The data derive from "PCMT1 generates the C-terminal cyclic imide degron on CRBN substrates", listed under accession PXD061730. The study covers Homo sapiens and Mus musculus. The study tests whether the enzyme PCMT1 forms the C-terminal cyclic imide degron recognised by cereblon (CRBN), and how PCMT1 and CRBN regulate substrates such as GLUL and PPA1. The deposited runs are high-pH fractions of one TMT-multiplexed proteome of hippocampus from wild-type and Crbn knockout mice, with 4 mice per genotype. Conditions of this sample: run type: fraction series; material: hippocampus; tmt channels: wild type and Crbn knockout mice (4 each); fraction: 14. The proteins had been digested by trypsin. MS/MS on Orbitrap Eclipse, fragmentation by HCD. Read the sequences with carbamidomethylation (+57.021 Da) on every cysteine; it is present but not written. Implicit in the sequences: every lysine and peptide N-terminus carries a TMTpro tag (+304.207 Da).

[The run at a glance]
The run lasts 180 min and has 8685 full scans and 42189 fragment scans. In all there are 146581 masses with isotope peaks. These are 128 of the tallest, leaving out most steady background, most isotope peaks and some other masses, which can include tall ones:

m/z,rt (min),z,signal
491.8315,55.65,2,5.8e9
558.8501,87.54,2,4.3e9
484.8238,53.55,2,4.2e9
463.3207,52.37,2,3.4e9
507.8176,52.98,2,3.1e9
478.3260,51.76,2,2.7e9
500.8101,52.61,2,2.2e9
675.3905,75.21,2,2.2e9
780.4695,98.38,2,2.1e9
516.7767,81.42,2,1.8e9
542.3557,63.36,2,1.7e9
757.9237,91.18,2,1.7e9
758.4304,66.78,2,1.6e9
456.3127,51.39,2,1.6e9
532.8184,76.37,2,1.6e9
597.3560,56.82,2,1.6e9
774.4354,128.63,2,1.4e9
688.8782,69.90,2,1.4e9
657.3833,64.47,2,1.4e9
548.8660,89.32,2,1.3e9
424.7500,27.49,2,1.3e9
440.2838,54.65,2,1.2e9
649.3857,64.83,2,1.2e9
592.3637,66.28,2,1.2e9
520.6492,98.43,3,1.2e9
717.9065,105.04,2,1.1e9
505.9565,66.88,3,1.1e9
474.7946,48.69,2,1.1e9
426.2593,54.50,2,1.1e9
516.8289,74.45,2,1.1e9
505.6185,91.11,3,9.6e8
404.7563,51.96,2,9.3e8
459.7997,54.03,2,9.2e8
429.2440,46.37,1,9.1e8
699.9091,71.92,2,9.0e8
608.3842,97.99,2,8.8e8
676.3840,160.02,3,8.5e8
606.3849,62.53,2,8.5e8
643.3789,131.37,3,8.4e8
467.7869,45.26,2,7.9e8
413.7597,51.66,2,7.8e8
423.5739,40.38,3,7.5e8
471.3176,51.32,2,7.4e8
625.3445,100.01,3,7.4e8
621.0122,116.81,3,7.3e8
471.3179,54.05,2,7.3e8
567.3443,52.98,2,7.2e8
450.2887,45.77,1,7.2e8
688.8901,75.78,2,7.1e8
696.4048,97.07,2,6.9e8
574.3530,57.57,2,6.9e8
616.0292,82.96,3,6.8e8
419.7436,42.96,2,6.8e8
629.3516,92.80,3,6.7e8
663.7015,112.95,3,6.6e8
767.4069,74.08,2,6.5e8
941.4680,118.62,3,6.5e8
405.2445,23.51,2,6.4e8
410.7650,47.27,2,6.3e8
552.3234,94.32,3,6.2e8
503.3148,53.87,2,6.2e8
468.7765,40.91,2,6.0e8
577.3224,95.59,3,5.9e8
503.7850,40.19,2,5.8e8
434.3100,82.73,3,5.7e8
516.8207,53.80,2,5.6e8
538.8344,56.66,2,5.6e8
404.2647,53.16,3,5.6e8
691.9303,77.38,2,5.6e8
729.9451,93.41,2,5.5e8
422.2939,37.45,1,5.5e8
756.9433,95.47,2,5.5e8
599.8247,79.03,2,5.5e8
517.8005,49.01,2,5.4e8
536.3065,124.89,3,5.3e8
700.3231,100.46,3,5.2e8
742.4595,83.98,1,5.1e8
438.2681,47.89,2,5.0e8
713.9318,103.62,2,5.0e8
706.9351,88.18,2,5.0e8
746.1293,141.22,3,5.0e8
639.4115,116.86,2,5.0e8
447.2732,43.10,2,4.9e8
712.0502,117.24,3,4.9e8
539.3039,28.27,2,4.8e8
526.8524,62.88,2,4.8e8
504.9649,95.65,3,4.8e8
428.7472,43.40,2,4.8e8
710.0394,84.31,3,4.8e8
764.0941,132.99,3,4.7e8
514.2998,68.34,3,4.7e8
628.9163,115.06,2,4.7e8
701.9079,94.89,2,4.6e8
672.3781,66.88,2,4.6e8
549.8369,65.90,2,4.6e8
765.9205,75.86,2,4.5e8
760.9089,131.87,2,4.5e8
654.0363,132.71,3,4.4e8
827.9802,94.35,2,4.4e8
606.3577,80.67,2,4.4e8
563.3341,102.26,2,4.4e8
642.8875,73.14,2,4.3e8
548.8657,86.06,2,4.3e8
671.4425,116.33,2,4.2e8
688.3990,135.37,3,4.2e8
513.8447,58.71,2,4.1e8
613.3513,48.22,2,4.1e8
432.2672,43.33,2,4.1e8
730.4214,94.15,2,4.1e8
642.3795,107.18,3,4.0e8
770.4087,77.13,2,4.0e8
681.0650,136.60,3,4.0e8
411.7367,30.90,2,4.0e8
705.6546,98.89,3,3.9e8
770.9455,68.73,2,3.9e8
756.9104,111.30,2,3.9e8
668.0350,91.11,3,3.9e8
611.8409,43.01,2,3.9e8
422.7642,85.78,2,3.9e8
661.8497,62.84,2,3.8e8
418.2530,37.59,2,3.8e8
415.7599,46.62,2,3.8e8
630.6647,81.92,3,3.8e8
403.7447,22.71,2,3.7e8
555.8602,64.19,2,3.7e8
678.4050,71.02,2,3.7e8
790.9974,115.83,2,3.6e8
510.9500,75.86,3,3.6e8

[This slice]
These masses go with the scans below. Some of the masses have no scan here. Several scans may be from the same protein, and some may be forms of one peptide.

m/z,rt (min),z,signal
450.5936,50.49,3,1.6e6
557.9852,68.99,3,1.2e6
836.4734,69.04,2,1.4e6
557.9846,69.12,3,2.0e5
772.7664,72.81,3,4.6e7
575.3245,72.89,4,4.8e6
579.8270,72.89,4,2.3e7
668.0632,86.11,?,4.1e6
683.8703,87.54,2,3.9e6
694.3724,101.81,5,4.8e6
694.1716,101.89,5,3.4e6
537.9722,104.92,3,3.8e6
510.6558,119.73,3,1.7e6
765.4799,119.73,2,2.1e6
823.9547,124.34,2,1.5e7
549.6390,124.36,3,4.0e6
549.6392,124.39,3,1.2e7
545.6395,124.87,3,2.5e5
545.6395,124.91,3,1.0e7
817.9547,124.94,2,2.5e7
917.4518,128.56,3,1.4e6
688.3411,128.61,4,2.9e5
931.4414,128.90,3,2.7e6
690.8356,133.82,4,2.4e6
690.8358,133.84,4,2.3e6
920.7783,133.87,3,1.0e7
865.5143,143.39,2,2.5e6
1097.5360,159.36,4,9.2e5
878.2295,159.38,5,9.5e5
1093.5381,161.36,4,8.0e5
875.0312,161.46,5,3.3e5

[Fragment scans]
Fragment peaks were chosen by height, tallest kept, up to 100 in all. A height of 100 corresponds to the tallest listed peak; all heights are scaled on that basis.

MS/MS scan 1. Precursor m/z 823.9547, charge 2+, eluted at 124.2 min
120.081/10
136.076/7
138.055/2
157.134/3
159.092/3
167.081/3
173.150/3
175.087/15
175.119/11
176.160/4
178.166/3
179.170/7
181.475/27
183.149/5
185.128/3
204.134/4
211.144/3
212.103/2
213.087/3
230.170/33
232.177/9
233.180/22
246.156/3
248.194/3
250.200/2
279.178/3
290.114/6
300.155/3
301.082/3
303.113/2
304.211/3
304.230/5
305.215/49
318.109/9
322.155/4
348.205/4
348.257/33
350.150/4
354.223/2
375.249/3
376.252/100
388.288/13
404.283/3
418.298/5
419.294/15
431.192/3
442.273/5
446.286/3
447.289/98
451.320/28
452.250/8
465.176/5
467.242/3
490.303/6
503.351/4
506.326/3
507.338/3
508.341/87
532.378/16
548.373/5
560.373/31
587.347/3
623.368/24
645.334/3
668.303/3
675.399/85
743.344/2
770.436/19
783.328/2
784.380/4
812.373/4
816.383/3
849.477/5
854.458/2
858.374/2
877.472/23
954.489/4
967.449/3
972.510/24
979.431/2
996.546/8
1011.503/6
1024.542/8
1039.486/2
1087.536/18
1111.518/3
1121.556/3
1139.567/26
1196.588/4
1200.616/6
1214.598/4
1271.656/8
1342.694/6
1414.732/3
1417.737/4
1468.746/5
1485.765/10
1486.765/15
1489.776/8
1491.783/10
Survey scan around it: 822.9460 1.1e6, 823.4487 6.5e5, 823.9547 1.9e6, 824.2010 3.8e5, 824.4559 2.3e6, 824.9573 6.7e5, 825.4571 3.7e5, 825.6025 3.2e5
Candidate: AAIDW(ox)FDGK
Assignment confidence: 90%
Source protein: RNA-binding protein FUS (Fus, P56959) (or a close relative)
Fragment assignments: immonium F = 120.081, internal AI-CO = 157.134, immonium W = 159.092, internal AI = 185.128, internal DW(ox)-CO = 290.114, internal AID = 300.155, cleaved tag = 305.215, internal DW(ox) = 318.109, internal W(ox)F-CO = 322.155, a1 = 348.257, internal W(ox)F = 350.150, b1 = 376.252, a2 = 419.294, internal IDW(ox) = 431.192, b2 = 447.289, y1 = 451.320, internal DW(ox)F = 465.176, y2 = 508.341, a3 = 532.378, b3 = 560.373, y3 = 623.368, b4 = 675.399, y4 = 770.436, a5 = 849.477, b5 = 877.472, y5 = 972.510, a6 = 996.546, b6 = 1024.542, y6 = 1087.536, b7-H2O = 1121.556, b7 = 1139.567, b8 = 1196.588, y7 = 1200.616, y8 = 1271.656

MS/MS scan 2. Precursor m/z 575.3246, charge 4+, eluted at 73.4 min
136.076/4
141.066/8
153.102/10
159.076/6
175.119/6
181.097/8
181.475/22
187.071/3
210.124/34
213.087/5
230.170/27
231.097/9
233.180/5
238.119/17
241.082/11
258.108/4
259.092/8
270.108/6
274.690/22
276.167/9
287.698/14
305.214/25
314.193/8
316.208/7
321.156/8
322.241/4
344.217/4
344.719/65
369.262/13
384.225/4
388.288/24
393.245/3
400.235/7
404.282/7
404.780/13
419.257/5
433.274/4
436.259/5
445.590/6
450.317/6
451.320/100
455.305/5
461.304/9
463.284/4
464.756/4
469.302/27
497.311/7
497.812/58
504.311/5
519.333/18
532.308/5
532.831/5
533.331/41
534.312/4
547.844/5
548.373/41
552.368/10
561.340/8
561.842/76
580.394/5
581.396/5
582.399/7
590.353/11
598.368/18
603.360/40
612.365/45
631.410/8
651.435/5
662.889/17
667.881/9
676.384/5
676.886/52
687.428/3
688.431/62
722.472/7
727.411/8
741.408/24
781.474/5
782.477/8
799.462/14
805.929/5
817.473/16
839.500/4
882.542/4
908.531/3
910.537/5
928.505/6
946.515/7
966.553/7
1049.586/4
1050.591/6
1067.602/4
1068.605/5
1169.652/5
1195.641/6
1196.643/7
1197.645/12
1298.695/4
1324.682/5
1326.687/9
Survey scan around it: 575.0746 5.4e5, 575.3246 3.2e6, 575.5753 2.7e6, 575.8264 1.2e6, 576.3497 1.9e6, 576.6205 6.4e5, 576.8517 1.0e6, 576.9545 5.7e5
Candidate: KAEGAGTEEEGT(-h2o)PK
Assignment confidence: 90%
Source protein: Brain acid soluble protein 1 (Basp1, Q91XV3)
Fragment assignments: internal GT(-h2o) = 141.066, internal T(-h2o)P-CO = 153.102, internal GT = 159.076, internal T(-h2o)P = 181.097, internal EG = 187.071, internal TE-H2O = 213.087, internal TE = 231.097, internal GT(-h2o)P = 238.119, internal EE-H2O = 241.082, internal AEG = 258.108, internal EE = 259.092, internal EGT(-h2o) = 270.108, y2²⁺ = 274.690, cleaved tag = 305.214, y3²⁺ = 316.208, y4²⁺ = 344.719, b1²⁺ = 369.262, y5-H2O²⁺ = 400.235, b2²⁺ = 404.780, y1 = 451.320, y6-H2O²⁺ = 464.756, b3²⁺ = 469.302, b4²⁺ = 497.812, b5²⁺ = 533.331, y2 = 548.373, b6²⁺ = 561.842, b7-H2O²⁺ = 603.360, b7²⁺ = 612.365, y3 = 631.410, b8-H2O²⁺ = 667.881, b8²⁺ = 676.886, y4 = 688.431, b9²⁺ = 741.408, y5-H2O = 799.462, b10²⁺ = 805.929, y5 = 817.473, y6-H2O = 928.505, y6 = 946.515

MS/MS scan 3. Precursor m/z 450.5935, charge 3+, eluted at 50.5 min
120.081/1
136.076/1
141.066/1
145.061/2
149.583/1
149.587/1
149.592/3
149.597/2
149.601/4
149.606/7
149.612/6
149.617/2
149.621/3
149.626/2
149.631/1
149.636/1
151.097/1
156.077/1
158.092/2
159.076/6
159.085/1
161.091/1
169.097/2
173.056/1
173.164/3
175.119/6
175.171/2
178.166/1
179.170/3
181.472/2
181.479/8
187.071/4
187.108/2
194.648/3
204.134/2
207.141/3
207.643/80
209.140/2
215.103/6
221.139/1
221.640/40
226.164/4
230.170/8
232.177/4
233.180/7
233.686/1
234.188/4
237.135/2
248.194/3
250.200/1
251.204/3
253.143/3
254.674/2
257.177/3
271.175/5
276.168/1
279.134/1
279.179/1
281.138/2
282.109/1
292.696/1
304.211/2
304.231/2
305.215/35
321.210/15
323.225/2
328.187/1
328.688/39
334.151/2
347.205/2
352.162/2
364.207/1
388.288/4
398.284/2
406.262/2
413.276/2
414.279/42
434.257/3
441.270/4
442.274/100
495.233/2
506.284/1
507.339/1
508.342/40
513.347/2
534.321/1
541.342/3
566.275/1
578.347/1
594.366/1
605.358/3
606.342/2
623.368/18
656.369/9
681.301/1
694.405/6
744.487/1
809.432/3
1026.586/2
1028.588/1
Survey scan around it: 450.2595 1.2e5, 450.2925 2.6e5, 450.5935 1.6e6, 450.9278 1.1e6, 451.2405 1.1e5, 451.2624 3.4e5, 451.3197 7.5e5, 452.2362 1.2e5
Candidate: HVDAN(deam)GK
Assignment confidence: 98%
Source protein: Tumor susceptibility gene 101 protein (Tsg101, Q61187)
Fragment assignments: internal N(deam)G-CO = 145.061, internal DA-CO = 159.076, internal N(deam)G = 173.056, internal DA = 187.071, internal VD-CO = 187.108, internal VD = 215.103, b1²⁺ = 221.640, y1²⁺ = 226.164, y2²⁺ = 254.674, b2²⁺ = 271.175, cleaved tag = 305.215, b3²⁺ = 328.688, b4²⁺ = 364.207, a1 = 414.279, b1 = 442.274, y2 = 508.342, a2 = 513.347, b2 = 541.342, y3-H2O = 605.358, y3-NH3 = 606.342, y3 = 623.368, b3 = 656.369, y4 = 694.405, y5 = 809.432

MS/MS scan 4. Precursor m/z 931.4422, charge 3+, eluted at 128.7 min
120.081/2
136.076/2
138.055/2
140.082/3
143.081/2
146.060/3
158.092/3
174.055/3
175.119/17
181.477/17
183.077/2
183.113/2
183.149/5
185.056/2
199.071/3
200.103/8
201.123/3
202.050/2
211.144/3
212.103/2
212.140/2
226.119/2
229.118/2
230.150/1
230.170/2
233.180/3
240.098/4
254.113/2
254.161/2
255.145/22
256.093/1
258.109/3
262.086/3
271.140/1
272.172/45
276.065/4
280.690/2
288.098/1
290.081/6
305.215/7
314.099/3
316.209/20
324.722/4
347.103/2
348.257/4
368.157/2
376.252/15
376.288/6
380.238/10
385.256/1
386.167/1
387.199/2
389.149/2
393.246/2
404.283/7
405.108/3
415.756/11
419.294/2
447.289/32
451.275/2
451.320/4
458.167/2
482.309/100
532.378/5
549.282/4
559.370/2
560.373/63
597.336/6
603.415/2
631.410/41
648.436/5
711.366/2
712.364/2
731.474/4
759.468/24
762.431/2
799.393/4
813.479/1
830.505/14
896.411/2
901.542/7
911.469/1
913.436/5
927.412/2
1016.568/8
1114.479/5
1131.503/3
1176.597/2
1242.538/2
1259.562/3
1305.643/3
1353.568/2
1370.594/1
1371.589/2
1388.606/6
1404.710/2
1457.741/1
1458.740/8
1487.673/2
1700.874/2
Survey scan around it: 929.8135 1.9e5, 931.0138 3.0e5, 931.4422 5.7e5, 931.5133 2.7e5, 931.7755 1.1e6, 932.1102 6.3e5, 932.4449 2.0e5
Candidate: AALAQAADCEVEQW(diox)NSDDPIPR
Assignment confidence: 90%
Source protein: Glyoxylate reductase/hydroxypyruvate reductase (Grhpr, Q91Z53)
Fragment assignments: internal AA = 143.081, y1-NH3 = 158.092, y1 = 175.119, internal PI-CO = 183.149, internal AQ = 200.103, internal EV-CO = 201.123, internal PI = 211.144, internal EV = 229.118, internal EQ-H2O = 240.098, y2-H2O = 254.161, y2-NH3 = 255.145, internal EQ = 258.109, internal CE-CO = 262.086, internal AQA = 271.140, y2 = 272.172, internal DC = 276.065, internal CE = 290.081, cleaved tag = 305.215, internal ADC = 347.103, a1 = 348.257, b1 = 376.252, y3 = 385.256, internal QAAD = 386.167, internal CEV = 389.149, internal DCE = 405.108, a2 = 419.294, b2 = 447.289, y4 = 482.309, a3 = 532.378, b3 = 560.373, y5 = 597.336, a4 = 603.415, b4 = 631.410, y6 = 712.364, a5 = 731.474, b5 = 759.468, y7 = 799.393, b6-NH3 = 813.479, b6 = 830.505, y8-NH3 = 896.411, b7 = 901.542, y8 = 913.436, b8 = 1016.568, y9-NH3 = 1114.479, y9 = 1131.503, b9 = 1176.597, y10-NH3 = 1242.538, y10 = 1259.562, b10 = 1305.643, y11-H2O = 1370.594, y11-NH3 = 1371.589, y11 = 1388.606, b11 = 1404.710, y12 = 1487.673

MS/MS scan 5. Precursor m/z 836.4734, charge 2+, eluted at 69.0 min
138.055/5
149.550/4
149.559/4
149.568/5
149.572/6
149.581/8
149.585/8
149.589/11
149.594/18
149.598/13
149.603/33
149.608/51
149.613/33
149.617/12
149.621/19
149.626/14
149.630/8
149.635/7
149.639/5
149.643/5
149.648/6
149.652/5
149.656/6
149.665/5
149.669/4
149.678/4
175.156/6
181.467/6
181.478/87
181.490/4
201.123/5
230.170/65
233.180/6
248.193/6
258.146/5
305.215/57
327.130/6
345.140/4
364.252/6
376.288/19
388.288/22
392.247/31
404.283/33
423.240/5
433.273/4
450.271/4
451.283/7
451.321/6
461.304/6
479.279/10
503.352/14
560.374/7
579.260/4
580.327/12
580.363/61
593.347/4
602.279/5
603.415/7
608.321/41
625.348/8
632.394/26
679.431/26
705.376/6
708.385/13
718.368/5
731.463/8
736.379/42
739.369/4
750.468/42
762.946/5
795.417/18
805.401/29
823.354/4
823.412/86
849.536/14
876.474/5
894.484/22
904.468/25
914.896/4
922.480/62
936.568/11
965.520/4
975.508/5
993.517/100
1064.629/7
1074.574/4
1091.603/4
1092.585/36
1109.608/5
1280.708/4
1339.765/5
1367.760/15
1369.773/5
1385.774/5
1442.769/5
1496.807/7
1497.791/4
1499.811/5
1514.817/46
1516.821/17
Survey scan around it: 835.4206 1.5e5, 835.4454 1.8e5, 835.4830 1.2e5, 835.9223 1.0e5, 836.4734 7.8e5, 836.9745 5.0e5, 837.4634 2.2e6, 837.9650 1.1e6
Candidate: SSEQSVAVKE
Assignment confidence: 99%
Source protein: Brain acid soluble protein 1 (Basp1, Q91XV3)
Fragment assignments: internal SVA = 258.146, cleaved tag = 305.215, internal SEQ-H2O = 327.130, internal SEQ = 345.140, a1 = 364.252, b1 = 392.247, a2 = 451.283, b2 = 479.279, a3 = 580.327, y2 = 580.363, internal AVK = 603.415, b3 = 608.321, y3 = 679.431, a4 = 708.385, b4-H2O = 718.368, b4 = 736.379, y4 = 750.468, b9²⁺ = 762.946, a5 = 795.417, b5-H2O = 805.401, b5 = 823.412, y5 = 849.536, a6 = 894.484, b6-H2O = 904.468, b6 = 922.480, y6 = 936.568, a7 = 965.520, b7-H2O = 975.508, b7 = 993.517, y7 = 1064.629, b8-H2O = 1074.574, b8 = 1092.585, y9 = 1280.708

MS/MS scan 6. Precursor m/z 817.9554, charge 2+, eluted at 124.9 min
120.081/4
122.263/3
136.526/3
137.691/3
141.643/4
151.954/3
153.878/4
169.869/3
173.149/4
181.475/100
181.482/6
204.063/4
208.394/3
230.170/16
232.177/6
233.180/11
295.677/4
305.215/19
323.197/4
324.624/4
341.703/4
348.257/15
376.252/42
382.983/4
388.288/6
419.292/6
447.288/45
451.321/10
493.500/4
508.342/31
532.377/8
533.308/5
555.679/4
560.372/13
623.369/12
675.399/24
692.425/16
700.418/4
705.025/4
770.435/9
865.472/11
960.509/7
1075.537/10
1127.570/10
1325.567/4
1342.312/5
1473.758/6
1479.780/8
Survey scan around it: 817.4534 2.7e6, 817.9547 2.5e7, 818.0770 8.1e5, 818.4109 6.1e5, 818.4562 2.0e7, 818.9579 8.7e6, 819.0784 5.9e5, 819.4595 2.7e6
Compared with scan 1, this peptide measures about 12.00 Da lighter. Recurring here: scan 1's b1, b2, b3, b4, y1, y2, y3 and y4. Shifted by that mass: scan 1's b5 to 865.472, b7 to 1127.570, y5 to 960.509, y6 to 1075.537.
Candidate: AAIDW(kyn)FDGK
Assignment confidence: 90%
Source protein: RNA-binding protein FUS (Fus, P56959) (or a close relative)
Fragment assignments: immonium F = 120.081, cleaved tag = 305.215, a1 = 348.257, b1 = 376.252, a2 = 419.292, b2 = 447.288, y1 = 451.321, y2 = 508.342, a3 = 532.377, b3 = 560.372, y3 = 623.369, b4 = 675.399, y4 = 770.435, b5 = 865.472, y5 = 960.509, y6 = 1075.537, b7 = 1127.570

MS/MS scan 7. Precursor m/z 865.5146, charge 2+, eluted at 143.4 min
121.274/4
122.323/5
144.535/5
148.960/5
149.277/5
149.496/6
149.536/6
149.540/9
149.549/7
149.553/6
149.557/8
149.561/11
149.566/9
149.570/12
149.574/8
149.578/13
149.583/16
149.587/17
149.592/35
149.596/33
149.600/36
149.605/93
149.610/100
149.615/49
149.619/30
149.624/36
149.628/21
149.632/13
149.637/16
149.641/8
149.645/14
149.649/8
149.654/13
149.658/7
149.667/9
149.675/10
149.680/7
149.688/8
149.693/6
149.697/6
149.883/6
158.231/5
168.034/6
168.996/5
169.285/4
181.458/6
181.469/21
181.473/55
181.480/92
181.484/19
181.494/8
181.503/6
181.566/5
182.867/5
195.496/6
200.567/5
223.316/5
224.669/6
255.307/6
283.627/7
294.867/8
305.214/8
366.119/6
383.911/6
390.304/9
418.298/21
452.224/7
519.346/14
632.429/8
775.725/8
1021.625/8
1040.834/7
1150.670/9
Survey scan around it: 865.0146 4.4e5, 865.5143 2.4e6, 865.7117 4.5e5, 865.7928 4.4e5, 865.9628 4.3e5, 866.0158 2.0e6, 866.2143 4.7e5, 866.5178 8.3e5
Candidate: ITLFLEEEK
Assignment confidence: 30%
Other contenders: another sequence or form, probability 70%
Source protein: Anillin (Anln, Q8K298), if the peptide is right
Fragment assignments: cleaved tag = 305.214, a1 = 390.304, b1 = 418.298, b2 = 519.346, b3 = 632.429, b6 = 1021.625, b7 = 1150.670

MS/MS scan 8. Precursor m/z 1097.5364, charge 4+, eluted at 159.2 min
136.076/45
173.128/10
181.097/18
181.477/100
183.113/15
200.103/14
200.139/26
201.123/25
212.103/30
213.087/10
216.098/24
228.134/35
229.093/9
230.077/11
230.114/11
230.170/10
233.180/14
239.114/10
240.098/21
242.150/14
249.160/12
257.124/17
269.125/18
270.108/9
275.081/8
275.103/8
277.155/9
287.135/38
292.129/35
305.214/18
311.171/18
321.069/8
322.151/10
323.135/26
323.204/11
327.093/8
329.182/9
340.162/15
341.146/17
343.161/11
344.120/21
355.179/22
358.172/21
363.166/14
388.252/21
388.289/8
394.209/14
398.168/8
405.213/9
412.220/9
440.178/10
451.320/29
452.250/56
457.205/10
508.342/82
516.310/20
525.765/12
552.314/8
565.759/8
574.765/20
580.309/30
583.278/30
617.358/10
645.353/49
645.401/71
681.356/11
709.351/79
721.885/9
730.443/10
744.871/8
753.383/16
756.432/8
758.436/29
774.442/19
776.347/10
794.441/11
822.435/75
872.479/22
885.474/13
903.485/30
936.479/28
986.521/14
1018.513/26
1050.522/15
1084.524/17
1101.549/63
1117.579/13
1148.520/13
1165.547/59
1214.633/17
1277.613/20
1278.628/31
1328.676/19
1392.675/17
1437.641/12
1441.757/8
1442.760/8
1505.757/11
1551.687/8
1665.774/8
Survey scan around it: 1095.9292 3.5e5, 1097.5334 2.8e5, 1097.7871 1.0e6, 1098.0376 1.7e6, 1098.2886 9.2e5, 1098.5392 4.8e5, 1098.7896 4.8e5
Candidate: M(ox)QELNNDINLQQTVIYQASQALNCCVDEEHGK
Assignment confidence: 99%
Source protein: Anillin (Anln, Q8K298)
Fragment assignments: immonium Y = 136.076, internal QAS-H2O = 269.125, internal QAS = 287.135, cleaved tag = 305.214, internal QTV-H2O = 311.171, y3²⁺ = 323.204, internal QTV = 329.182, internal QQT-H2O = 340.162, internal NDI = 343.161, internal NND = 344.120, internal QQT = 358.172, internal YQA = 363.166, internal IYQ = 405.213, y1 = 451.320, b1 = 452.250, internal LNND = 457.205, y2 = 508.342, b2-CH4SO = 516.310, a2 = 552.314, b2 = 580.309, b3-CH4SO = 645.353, y3 = 645.401, a3 = 681.356, b3 = 709.351, y4-H2O = 756.432, b4-CH4SO = 758.436, y4 = 774.442, y10²⁺ = 776.347, a4 = 794.441, b4 = 822.435, b5-CH4SO = 872.479, y5-H2O = 885.474, y5 = 903.485, b5 = 936.479, b6-CH4SO = 986.521, y6 = 1018.513, b6 = 1050.522, b7-CH4SO = 1101.549, y7 = 1117.579, b7-NH3 = 1148.520, b7 = 1165.547, b8-CH4SO = 1214.633, y8 = 1277.613, b8 = 1278.628, b9-CH4SO = 1328.676, b9 = 1392.675, y9 = 1437.641, b10-CH4SO = 1441.757, b10-CH4SO 13C = 1442.760, b10 = 1505.757, y10 = 1551.687

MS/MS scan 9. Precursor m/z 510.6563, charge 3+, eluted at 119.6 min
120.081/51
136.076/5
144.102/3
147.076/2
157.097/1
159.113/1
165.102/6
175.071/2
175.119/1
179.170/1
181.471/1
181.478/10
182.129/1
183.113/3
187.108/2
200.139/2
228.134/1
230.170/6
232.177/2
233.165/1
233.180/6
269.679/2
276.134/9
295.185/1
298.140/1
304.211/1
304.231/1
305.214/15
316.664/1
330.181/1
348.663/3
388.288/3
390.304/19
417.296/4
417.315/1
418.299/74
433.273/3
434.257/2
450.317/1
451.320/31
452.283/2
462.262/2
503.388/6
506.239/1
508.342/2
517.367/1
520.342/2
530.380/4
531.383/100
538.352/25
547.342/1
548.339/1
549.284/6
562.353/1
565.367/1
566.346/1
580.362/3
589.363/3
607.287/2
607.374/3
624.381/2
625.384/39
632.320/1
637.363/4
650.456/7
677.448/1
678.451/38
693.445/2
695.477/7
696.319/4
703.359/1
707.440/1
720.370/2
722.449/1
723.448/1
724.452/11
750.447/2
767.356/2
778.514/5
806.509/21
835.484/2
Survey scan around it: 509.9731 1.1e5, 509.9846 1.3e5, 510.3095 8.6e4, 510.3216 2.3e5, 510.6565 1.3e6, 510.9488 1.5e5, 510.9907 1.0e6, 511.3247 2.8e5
Candidate: IIFQVSSK
Assignment confidence: 99%
Source protein: Mitochondrial coenzyme A transporter SLC25A42 (Slc25a42, Q8R0Y8)
Fragment assignments: immonium F = 120.081, internal SS-CO = 147.076, internal VS-CO = 159.113, internal SS = 175.071, internal VS = 187.108, internal QV-CO = 200.139, internal QV = 228.134, y2²⁺ = 269.679, internal FQ = 276.134, cleaved tag = 305.214, a1 = 390.304, b1 = 418.299, y1 = 451.320, a2 = 503.388, y2-H2O = 520.342, b2 = 531.383, y2 = 538.352, y3-H2O = 607.374, y3 = 625.384, a3 = 650.456, b3 = 678.451, y4 = 724.452, a4 = 778.514, b4 = 806.509, y5-NH3 = 835.484

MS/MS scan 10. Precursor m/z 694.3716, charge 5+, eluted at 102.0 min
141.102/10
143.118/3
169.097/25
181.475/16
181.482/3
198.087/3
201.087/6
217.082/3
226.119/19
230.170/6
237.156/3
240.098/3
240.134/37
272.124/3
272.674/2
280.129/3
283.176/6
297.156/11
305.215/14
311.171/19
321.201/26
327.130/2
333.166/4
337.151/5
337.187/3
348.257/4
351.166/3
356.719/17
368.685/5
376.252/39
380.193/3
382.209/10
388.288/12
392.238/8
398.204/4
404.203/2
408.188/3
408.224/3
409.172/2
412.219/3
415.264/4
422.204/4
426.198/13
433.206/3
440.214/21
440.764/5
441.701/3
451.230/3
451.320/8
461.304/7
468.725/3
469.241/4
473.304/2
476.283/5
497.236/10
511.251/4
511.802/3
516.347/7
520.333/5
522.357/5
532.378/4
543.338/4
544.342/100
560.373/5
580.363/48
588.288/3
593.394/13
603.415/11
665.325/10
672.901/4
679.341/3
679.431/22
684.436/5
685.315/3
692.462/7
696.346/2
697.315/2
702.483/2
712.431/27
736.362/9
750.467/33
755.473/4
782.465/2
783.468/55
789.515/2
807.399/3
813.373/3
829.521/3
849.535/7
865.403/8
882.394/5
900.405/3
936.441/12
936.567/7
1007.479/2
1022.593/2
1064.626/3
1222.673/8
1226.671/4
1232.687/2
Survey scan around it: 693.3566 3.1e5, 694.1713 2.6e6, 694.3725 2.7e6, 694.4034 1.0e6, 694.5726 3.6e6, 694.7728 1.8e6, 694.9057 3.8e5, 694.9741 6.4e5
Candidate: APAPAAPAAAEPQAEAPAAAASSEQSVAVKE with an M+1 precursor
Assignment confidence: 90%
Source protein: Brain acid soluble protein 1 (Basp1, Q91XV3)
Fragment assignments: internal APA = 240.134, internal AAE = 272.124, internal PQA = 297.156, cleaved tag = 305.215, internal APAA = 311.171, internal PAPA = 337.187, a1 = 348.257, b1 = 376.252, internal PAAAA = 382.209, internal PAPAA = 408.224, internal AEPQ = 426.198, internal PAAAE = 440.214, internal PAAAAS = 469.241, b2 = 473.304, internal PQAEA = 497.236, a3 = 516.347, b3 = 544.342, y2 = 580.363, internal AVK = 603.415, y3 = 679.431, a5 = 684.436, internal VAVK = 702.483, b5 = 712.431, y4 = 750.467, a6 = 755.473, b6 = 783.468, y5 = 849.535, y6 = 936.567, b9 = 1022.593, y7 = 1064.626, b11 = 1222.673

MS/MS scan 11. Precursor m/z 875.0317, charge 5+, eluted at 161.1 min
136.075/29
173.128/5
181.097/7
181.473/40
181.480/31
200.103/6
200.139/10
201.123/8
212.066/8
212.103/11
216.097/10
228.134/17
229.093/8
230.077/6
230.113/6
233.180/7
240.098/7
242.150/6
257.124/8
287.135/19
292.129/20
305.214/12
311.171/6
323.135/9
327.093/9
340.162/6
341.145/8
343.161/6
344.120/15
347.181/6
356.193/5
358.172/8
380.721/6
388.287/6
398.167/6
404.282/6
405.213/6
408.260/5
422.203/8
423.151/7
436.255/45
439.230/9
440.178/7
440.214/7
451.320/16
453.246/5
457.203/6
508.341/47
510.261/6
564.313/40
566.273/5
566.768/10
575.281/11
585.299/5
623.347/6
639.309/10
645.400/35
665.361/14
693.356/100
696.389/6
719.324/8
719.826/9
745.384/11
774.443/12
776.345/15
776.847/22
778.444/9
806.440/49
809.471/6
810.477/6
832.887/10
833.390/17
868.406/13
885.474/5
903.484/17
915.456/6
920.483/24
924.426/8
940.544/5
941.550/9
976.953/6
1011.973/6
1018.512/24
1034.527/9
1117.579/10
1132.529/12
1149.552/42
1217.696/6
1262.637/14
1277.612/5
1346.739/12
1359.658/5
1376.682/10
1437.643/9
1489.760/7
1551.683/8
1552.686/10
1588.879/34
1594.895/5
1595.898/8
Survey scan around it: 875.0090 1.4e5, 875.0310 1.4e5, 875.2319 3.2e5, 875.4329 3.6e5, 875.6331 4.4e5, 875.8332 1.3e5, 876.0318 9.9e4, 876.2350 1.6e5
Against scan 8, this peptide measures about 15.99 Da lighter. Shared peaks include scan 8's y4, y5, y6, y7, y8, y9, y10 and y10²⁺. Shifted by that mass: scan 8's b1 to 436.255, b2 to 564.313, b3 to 693.356, b4 to 806.440, b5 to 920.483.
Candidate: MQELNNDINLQQTVIYQASQALNCCVDEEHGK
Assignment confidence: 99%
Source protein: Anillin (Anln, Q8K298)
Fragment assignments: immonium Y = 136.075, internal TV-CO = 173.128, internal QA = 200.103, internal LN-CO = 200.139, internal TV = 201.123, internal QT-H2O = 212.103, internal SQ = 216.097, internal LN = 228.134, internal NN = 229.093, internal ND = 230.077, internal QT = 230.113, internal LQ = 242.150, internal QQ = 257.124, internal QAS = 287.135, internal YQ = 292.129, cleaved tag = 305.214, internal QQT-H2O = 340.162, internal NDI = 343.161, internal NND = 344.120, internal NLQ = 356.193, internal QQT = 358.172, internal IYQ = 405.213, a1 = 408.260, b1 = 436.255, y1 = 451.320, internal LNND = 457.203, y2 = 508.341, b2 = 564.313, y8²⁺ = 639.309, y3 = 645.400, a3 = 665.361, b3 = 693.356, y9²⁺ = 719.324, y9²⁺ 13C = 719.826, y4 = 774.443, y10²⁺ = 776.345, y10²⁺ 13C = 776.847, a4 = 778.444, b4 = 806.440, y11²⁺ = 832.887, y11²⁺ 13C = 833.390, y12²⁺ = 868.406, y5-H2O = 885.474, y5 = 903.484, b5 = 920.483, y6 = 1018.512, b6 = 1034.527, y7 = 1117.579, b7-NH3 = 1132.529, b7 = 1149.552, b8 = 1262.637, y8 = 1277.612, b9-NH3 = 1359.658, b9 = 1376.682, y9 = 1437.643, b10 = 1489.760, y10 = 1551.683, y10 13C = 1552.686

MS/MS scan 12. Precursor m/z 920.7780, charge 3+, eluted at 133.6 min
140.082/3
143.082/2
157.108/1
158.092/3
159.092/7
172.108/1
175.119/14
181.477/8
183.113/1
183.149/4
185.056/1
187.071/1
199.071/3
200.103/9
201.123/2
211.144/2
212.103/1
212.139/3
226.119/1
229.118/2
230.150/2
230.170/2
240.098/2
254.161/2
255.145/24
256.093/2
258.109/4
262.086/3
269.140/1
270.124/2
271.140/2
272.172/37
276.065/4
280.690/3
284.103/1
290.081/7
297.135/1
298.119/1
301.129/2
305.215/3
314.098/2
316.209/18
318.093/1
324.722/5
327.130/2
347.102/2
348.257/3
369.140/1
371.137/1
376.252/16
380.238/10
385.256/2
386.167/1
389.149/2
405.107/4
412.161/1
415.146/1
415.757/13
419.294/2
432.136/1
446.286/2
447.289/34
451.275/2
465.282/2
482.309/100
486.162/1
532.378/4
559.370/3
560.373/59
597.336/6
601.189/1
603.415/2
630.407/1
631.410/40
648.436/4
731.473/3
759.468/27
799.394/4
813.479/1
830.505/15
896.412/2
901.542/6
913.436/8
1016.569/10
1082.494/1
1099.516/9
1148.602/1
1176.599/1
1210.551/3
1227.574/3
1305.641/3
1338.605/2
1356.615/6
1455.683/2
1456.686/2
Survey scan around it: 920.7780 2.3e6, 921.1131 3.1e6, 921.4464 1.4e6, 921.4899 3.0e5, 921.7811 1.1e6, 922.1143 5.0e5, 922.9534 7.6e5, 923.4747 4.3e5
Against scan 4, the neutral mass is about 31.99 Da lighter. The peaks in common include scan 4's b10, y1, y2, y3, y4, y5, y7 and y8. Moved by the same mass: scan 4's y9 to 1099.516, y10 to 1227.574, y11 to 1356.615, y12 to 1455.683.
Candidate: AALAQAADCEVEQWNSDDPIPR
Assignment confidence: 99%
Source protein: Glyoxylate reductase/hydroxypyruvate reductase (Grhpr, Q91Z53)
Fragment assignments: internal AA = 143.082, y1-H2O = 157.108, y1-NH3 = 158.092, immonium W = 159.092, internal AQ-CO = 172.108, y1 = 175.119, internal PI-CO = 183.149, internal AD = 187.071, internal AQ = 200.103, internal EV-CO = 201.123, internal PI = 211.144, internal EV = 229.118, internal EQ-H2O = 240.098, y2-H2O = 254.161, y2-NH3 = 255.145, internal EQ = 258.109, internal CE-CO = 262.086, internal AQA = 271.140, y2 = 272.172, internal DC = 276.065, internal CE = 290.081, internal WN = 301.129, cleaved tag = 305.215, internal SDD = 318.093, internal ADC = 347.102, a1 = 348.257, internal CEV-H2O = 371.137, b1 = 376.252, y3 = 385.256, internal QAAD = 386.167, internal CEV = 389.149, internal DCE = 405.107, internal SDDP = 415.146, a2 = 419.294, internal NSDD = 432.136, b2 = 447.289, y4-NH3 = 465.282, y4 = 482.309, a3 = 532.378, b3 = 560.373, y5 = 597.336, a4 = 603.415, b4 = 631.410, a5 = 731.473, b5 = 759.468, y7 = 799.394, b6-NH3 = 813.479, b6 = 830.505, y8-NH3 = 896.412, b7 = 901.542, y8 = 913.436, b8 = 1016.569, y9-NH3 = 1082.494, y9 = 1099.516, a9 = 1148.602, b9 = 1176.599, y10-NH3 = 1210.551, y10 = 1227.574, b10 = 1305.641, y11-H2O = 1338.605, y11 = 1356.615, y12 = 1455.683, y12 13C = 1456.686

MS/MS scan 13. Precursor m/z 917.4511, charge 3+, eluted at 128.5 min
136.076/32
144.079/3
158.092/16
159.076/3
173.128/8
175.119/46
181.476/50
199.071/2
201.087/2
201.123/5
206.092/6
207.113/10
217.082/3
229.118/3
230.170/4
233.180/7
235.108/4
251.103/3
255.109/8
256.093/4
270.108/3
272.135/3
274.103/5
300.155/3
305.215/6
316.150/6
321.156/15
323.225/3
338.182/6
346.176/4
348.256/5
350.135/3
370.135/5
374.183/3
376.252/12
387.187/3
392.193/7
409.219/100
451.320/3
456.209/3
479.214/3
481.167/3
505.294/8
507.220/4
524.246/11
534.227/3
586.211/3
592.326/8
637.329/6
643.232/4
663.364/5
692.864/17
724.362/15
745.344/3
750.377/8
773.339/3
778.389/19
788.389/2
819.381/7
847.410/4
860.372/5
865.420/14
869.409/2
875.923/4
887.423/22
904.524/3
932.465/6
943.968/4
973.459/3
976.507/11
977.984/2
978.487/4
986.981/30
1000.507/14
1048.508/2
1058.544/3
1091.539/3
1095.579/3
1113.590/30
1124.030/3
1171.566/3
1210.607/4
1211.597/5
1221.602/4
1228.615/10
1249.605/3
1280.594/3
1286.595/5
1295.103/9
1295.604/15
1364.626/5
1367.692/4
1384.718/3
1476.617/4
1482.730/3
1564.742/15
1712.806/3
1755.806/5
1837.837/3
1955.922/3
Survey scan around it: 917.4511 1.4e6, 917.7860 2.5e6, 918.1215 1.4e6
Candidate: AESADSLGSEDRDLLYSIDAYR
Assignment confidence: 99%
Source protein: Anillin (Anln, Q8K298)
Fragment assignments: immonium Y = 136.076, y1-NH3 = 158.092, internal SA = 159.076, internal SL-CO = 173.128, y1 = 175.119, internal ES-H2O = 199.071, internal SL = 201.123, internal AY-CO = 207.113, internal ES = 217.082, internal DL = 229.118, internal AY = 235.108, internal YS = 251.103, internal SAD-H2O = 256.093, internal DR = 272.135, internal SAD = 274.103, internal IDA = 300.155, cleaved tag = 305.215, internal DSL = 316.150, y2-NH3 = 321.156, y2 = 338.182, a1 = 348.256, internal DAY = 350.135, b1 = 376.252, internal ADSL = 387.187, y3-NH3 = 392.193, y3 = 409.219, internal YSID = 479.214, b2 = 505.294, y4-NH3 = 507.220, y4 = 524.246, b3 = 592.326, y5 = 637.329, b4 = 663.364, y11²⁺ = 692.864, y6 = 724.362, y12²⁺ = 750.377, b5 = 778.389, b13²⁺ = 819.381, b6-H2O = 847.410, b6 = 865.420, y7-H2O = 869.409, b14²⁺ = 875.923, y7 = 887.423, b15²⁺ = 932.465, y17-H2O²⁺ = 977.984, y17-H2O²⁺ 13C = 978.487, y17²⁺ = 986.981, y8 = 1000.507, b17-H2O²⁺ = 1048.508, y9-H2O = 1095.579, y9 = 1113.590, b19²⁺ = 1171.566, y10-H2O = 1210.607, y10-NH3 = 1211.597, y10 = 1228.615, y11-NH3 = 1367.692, y11 = 1384.718, y12-NH3 = 1482.730, y15-NH3 = 1755.806, y17-NH3 = 1955.922

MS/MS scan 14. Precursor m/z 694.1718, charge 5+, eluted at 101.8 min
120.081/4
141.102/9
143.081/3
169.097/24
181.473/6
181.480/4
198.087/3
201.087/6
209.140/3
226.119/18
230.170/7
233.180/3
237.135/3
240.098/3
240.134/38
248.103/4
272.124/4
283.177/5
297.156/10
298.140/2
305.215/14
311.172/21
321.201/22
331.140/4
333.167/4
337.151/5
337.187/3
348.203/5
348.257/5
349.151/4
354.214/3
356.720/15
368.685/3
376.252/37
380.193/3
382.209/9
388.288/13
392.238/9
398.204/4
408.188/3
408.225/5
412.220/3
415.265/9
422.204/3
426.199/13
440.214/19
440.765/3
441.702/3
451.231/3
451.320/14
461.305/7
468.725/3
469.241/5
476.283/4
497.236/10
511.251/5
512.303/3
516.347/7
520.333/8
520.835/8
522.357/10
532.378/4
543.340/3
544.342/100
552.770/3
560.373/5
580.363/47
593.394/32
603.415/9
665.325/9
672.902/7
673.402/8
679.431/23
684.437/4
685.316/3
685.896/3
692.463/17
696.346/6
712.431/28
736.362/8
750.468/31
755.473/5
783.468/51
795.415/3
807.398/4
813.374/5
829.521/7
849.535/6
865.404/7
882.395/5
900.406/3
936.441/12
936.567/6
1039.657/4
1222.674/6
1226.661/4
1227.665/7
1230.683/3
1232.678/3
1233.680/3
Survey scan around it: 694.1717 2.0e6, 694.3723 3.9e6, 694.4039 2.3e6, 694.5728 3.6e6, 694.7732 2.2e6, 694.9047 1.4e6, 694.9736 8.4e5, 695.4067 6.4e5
Against scan 5, this peptide measures about 1794.89 Da heavier. Recurring here: scan 5's y2, y3, y4, y5 and y6.
Candidate: APAPAAPAAAEPQAEAPAAAASSEQSVAVKE
Assignment confidence: 90%
Source protein: Brain acid soluble protein 1 (Basp1, Q91XV3)
Fragment assignments: internal APA = 240.134, internal AAE = 272.124, internal PQA = 297.156, internal AEP = 298.140, cleaved tag = 305.215, internal APAA = 311.172, internal PAPA = 337.187, a1 = 348.257, b1 = 376.252, internal PAAAA = 382.209, internal PAPAA = 408.225, internal AEPQ = 426.199, internal PAAAE = 440.214, internal PAAAAS = 469.241, internal PQAEA = 497.236, a3 = 516.347, b3 = 544.342, y2 = 580.363, internal AVK = 603.415, y3 = 679.431, a5 = 684.437, b5 = 712.431, y4 = 750.468, a6 = 755.473, b6 = 783.468, y5 = 849.535, y6 = 936.567, b11 = 1222.674

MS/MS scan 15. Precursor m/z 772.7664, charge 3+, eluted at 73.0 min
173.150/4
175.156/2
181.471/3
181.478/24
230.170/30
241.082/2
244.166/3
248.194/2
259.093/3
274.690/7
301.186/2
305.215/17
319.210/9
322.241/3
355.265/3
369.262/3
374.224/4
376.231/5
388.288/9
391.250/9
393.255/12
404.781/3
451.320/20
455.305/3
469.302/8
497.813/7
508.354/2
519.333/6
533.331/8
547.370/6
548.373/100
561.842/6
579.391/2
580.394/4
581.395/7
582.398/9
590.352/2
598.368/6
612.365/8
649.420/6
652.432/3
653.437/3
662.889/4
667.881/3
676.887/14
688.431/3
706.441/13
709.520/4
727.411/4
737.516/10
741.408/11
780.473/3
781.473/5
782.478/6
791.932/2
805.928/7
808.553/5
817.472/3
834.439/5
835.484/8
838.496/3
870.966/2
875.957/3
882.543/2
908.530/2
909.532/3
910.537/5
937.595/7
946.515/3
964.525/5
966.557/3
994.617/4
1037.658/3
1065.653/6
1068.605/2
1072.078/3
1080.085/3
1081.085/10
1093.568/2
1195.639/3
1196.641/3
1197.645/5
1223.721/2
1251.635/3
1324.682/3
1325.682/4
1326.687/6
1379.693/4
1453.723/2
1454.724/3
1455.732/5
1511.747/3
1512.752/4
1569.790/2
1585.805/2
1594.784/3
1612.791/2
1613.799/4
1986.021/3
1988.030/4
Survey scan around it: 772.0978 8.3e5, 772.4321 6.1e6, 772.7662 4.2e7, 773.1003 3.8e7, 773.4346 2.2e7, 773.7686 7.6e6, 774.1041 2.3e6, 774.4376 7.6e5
Relative to scan 2, the neutral mass is about 18.01 Da heavier. The peaks in common include scan 2's b6²⁺, b7²⁺, b8²⁺, b9²⁺, b10²⁺, y1, y2 and y2²⁺. Moved by the same mass: scan 2's y3 to 649.420, y4 to 706.441, y5 to 835.484, y6 to 964.525.
Candidate: KAEGAGTEEEGTPK
Assignment confidence: 99%
Source protein: Brain acid soluble protein 1 (Basp1, Q91XV3)
Fragment assignments: internal EE-H2O = 241.082, internal EE = 259.093, y2²⁺ = 274.690, cleaved tag = 305.215, b1²⁺ = 369.262, b2²⁺ = 404.781, y1 = 451.320, b3²⁺ = 469.302, b4²⁺ = 497.813, b5²⁺ = 533.331, y2 = 548.373, b6²⁺ = 561.842, b7²⁺ = 612.365, y3 = 649.420, b8-H2O²⁺ = 667.881, b8²⁺ = 676.887, y4-H2O = 688.431, y4 = 706.441, a1 = 709.520, b1 = 737.516, b9²⁺ = 741.408, b10²⁺ = 805.928, b2 = 808.553, y5-H2O = 817.472, b11²⁺ = 834.439, y5 = 835.484, b12-H2O²⁺ = 875.957, b3 = 937.595, y6-H2O = 946.515, y6 = 964.525, b4 = 994.617, a5 = 1037.658, b5 = 1065.653, y7 = 1093.568, b7 = 1223.721, y9 = 1251.635, y11 = 1379.693

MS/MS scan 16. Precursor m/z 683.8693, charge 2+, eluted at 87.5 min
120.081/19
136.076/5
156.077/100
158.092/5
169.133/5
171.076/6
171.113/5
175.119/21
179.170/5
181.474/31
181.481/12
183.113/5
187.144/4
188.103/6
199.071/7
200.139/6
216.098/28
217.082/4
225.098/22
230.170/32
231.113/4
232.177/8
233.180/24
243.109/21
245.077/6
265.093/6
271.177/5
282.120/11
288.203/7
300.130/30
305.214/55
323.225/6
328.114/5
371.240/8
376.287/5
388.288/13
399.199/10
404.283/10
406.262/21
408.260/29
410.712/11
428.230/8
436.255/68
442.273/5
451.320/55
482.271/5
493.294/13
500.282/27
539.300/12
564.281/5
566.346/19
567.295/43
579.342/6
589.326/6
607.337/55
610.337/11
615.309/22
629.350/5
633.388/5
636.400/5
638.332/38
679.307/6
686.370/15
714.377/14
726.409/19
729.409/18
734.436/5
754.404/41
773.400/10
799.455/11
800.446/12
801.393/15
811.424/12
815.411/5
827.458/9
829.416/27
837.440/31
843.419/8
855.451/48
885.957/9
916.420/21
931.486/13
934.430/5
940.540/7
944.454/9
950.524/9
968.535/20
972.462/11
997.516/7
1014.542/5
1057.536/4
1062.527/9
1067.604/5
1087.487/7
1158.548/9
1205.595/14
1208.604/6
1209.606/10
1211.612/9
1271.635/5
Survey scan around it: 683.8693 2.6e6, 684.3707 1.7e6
Candidate: TSNFTLVGSH
Assignment confidence: 99%
Source protein: Anillin (Anln, Q8K298)
Fragment assignments: immonium F = 120.081, y1 = 156.077, y2-H2O = 225.098, y2 = 243.109, y3-H2O = 282.120, y3 = 300.130, cleaved tag = 305.214, y4 = 399.199, b1 = 406.262, b2 = 493.294, a3 = 579.342, b3-H2O = 589.326, b3 = 607.337, a4 = 726.409, b4 = 754.404, a5 = 827.458, b5-H2O = 837.440, b5 = 855.451, a6 = 940.540, y9-NH3 = 944.454, b6-H2O = 950.524, b6 = 968.535, b7 = 1067.604

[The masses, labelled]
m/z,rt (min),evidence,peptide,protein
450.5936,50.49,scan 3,HVDAN(deam)GK,Tsg101
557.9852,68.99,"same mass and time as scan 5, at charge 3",SSEQSVAVKE,Basp1
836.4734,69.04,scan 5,SSEQSVAVKE,Basp1
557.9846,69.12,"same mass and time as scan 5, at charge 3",SSEQSVAVKE,Basp1
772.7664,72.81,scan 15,KAEGAGTEEEGTPK,Basp1
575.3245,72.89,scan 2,KAEGAGTEEEGT(-h2o)PK,Basp1
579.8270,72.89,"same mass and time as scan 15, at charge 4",KAEGAGTEEEGTPK,Basp1
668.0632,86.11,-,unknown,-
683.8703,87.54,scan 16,TSNFTLVGSH,Anln
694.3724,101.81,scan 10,APAPAAPAAAEPQAEAPAAAASSEQSVAVKE with an M+1 precursor,Basp1
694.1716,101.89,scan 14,APAPAAPAAAEPQAEAPAAAASSEQSVAVKE,Basp1
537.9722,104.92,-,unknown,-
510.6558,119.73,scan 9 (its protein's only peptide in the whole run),IIFQVSSK,Slc25a42 (rests on one peptide)
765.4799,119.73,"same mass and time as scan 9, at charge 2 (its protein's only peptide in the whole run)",IIFQVSSK,Slc25a42 (rests on one peptide)
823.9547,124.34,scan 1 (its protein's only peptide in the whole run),AAIDW(ox)FDGK,Fus (or a close relative) (rests on one peptide)
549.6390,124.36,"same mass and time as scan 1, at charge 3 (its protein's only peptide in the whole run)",AAIDW(ox)FDGK,Fus (or a close relative) (rests on one peptide)
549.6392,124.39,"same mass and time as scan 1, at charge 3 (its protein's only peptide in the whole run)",AAIDW(ox)FDGK,Fus (or a close relative) (rests on one peptide)
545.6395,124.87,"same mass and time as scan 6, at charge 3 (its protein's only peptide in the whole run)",AAIDW(kyn)FDGK,Fus (or a close relative) (rests on one peptide)
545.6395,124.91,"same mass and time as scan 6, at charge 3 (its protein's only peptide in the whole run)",AAIDW(kyn)FDGK,Fus (or a close relative) (rests on one peptide)
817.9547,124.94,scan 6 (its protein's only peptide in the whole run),AAIDW(kyn)FDGK,Fus (or a close relative) (rests on one peptide)
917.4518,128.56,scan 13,AESADSLGSEDRDLLYSIDAYR,Anln
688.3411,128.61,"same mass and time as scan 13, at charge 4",AESADSLGSEDRDLLYSIDAYR,Anln
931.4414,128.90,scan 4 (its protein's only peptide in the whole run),AALAQAADCEVEQW(diox)NSDDPIPR,Grhpr (rests on one peptide)
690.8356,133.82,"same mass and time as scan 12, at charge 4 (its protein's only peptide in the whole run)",AALAQAADCEVEQWNSDDPIPR,Grhpr (rests on one peptide)
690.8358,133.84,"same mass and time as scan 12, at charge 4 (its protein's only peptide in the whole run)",AALAQAADCEVEQWNSDDPIPR,Grhpr (rests on one peptide)
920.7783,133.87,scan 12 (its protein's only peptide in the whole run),AALAQAADCEVEQWNSDDPIPR,Grhpr (rests on one peptide)
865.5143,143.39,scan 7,ITLFLEEEK (only a guess),"Anln, if the peptide is right"
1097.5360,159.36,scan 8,M(ox)QELNNDINLQQTVIYQASQALNCCVDEEHGK,Anln
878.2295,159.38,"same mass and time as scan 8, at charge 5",M(ox)QELNNDINLQQTVIYQASQALNCCVDEEHGK,Anln
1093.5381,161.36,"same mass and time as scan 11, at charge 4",MQELNNDINLQQTVIYQASQALNCCVDEEHGK,Anln
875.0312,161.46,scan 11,MQELNNDINLQQTVIYQASQALNCCVDEEHGK,Anln

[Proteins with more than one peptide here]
- Scans 2, 5, 10, 14 and 15: 3 peptides of Brain acid soluble protein 1 (Basp1, Q91XV3). These scans cover residues 25-38 and 196-226 of its 226 residues.
- Scans 8, 11, 13 and 16: 3 peptides of Anillin (Anln, Q8K298). These scans cover residues 651-672, 715-746 and 933-942 of its 1121 residues. Scan 7 may belong here too.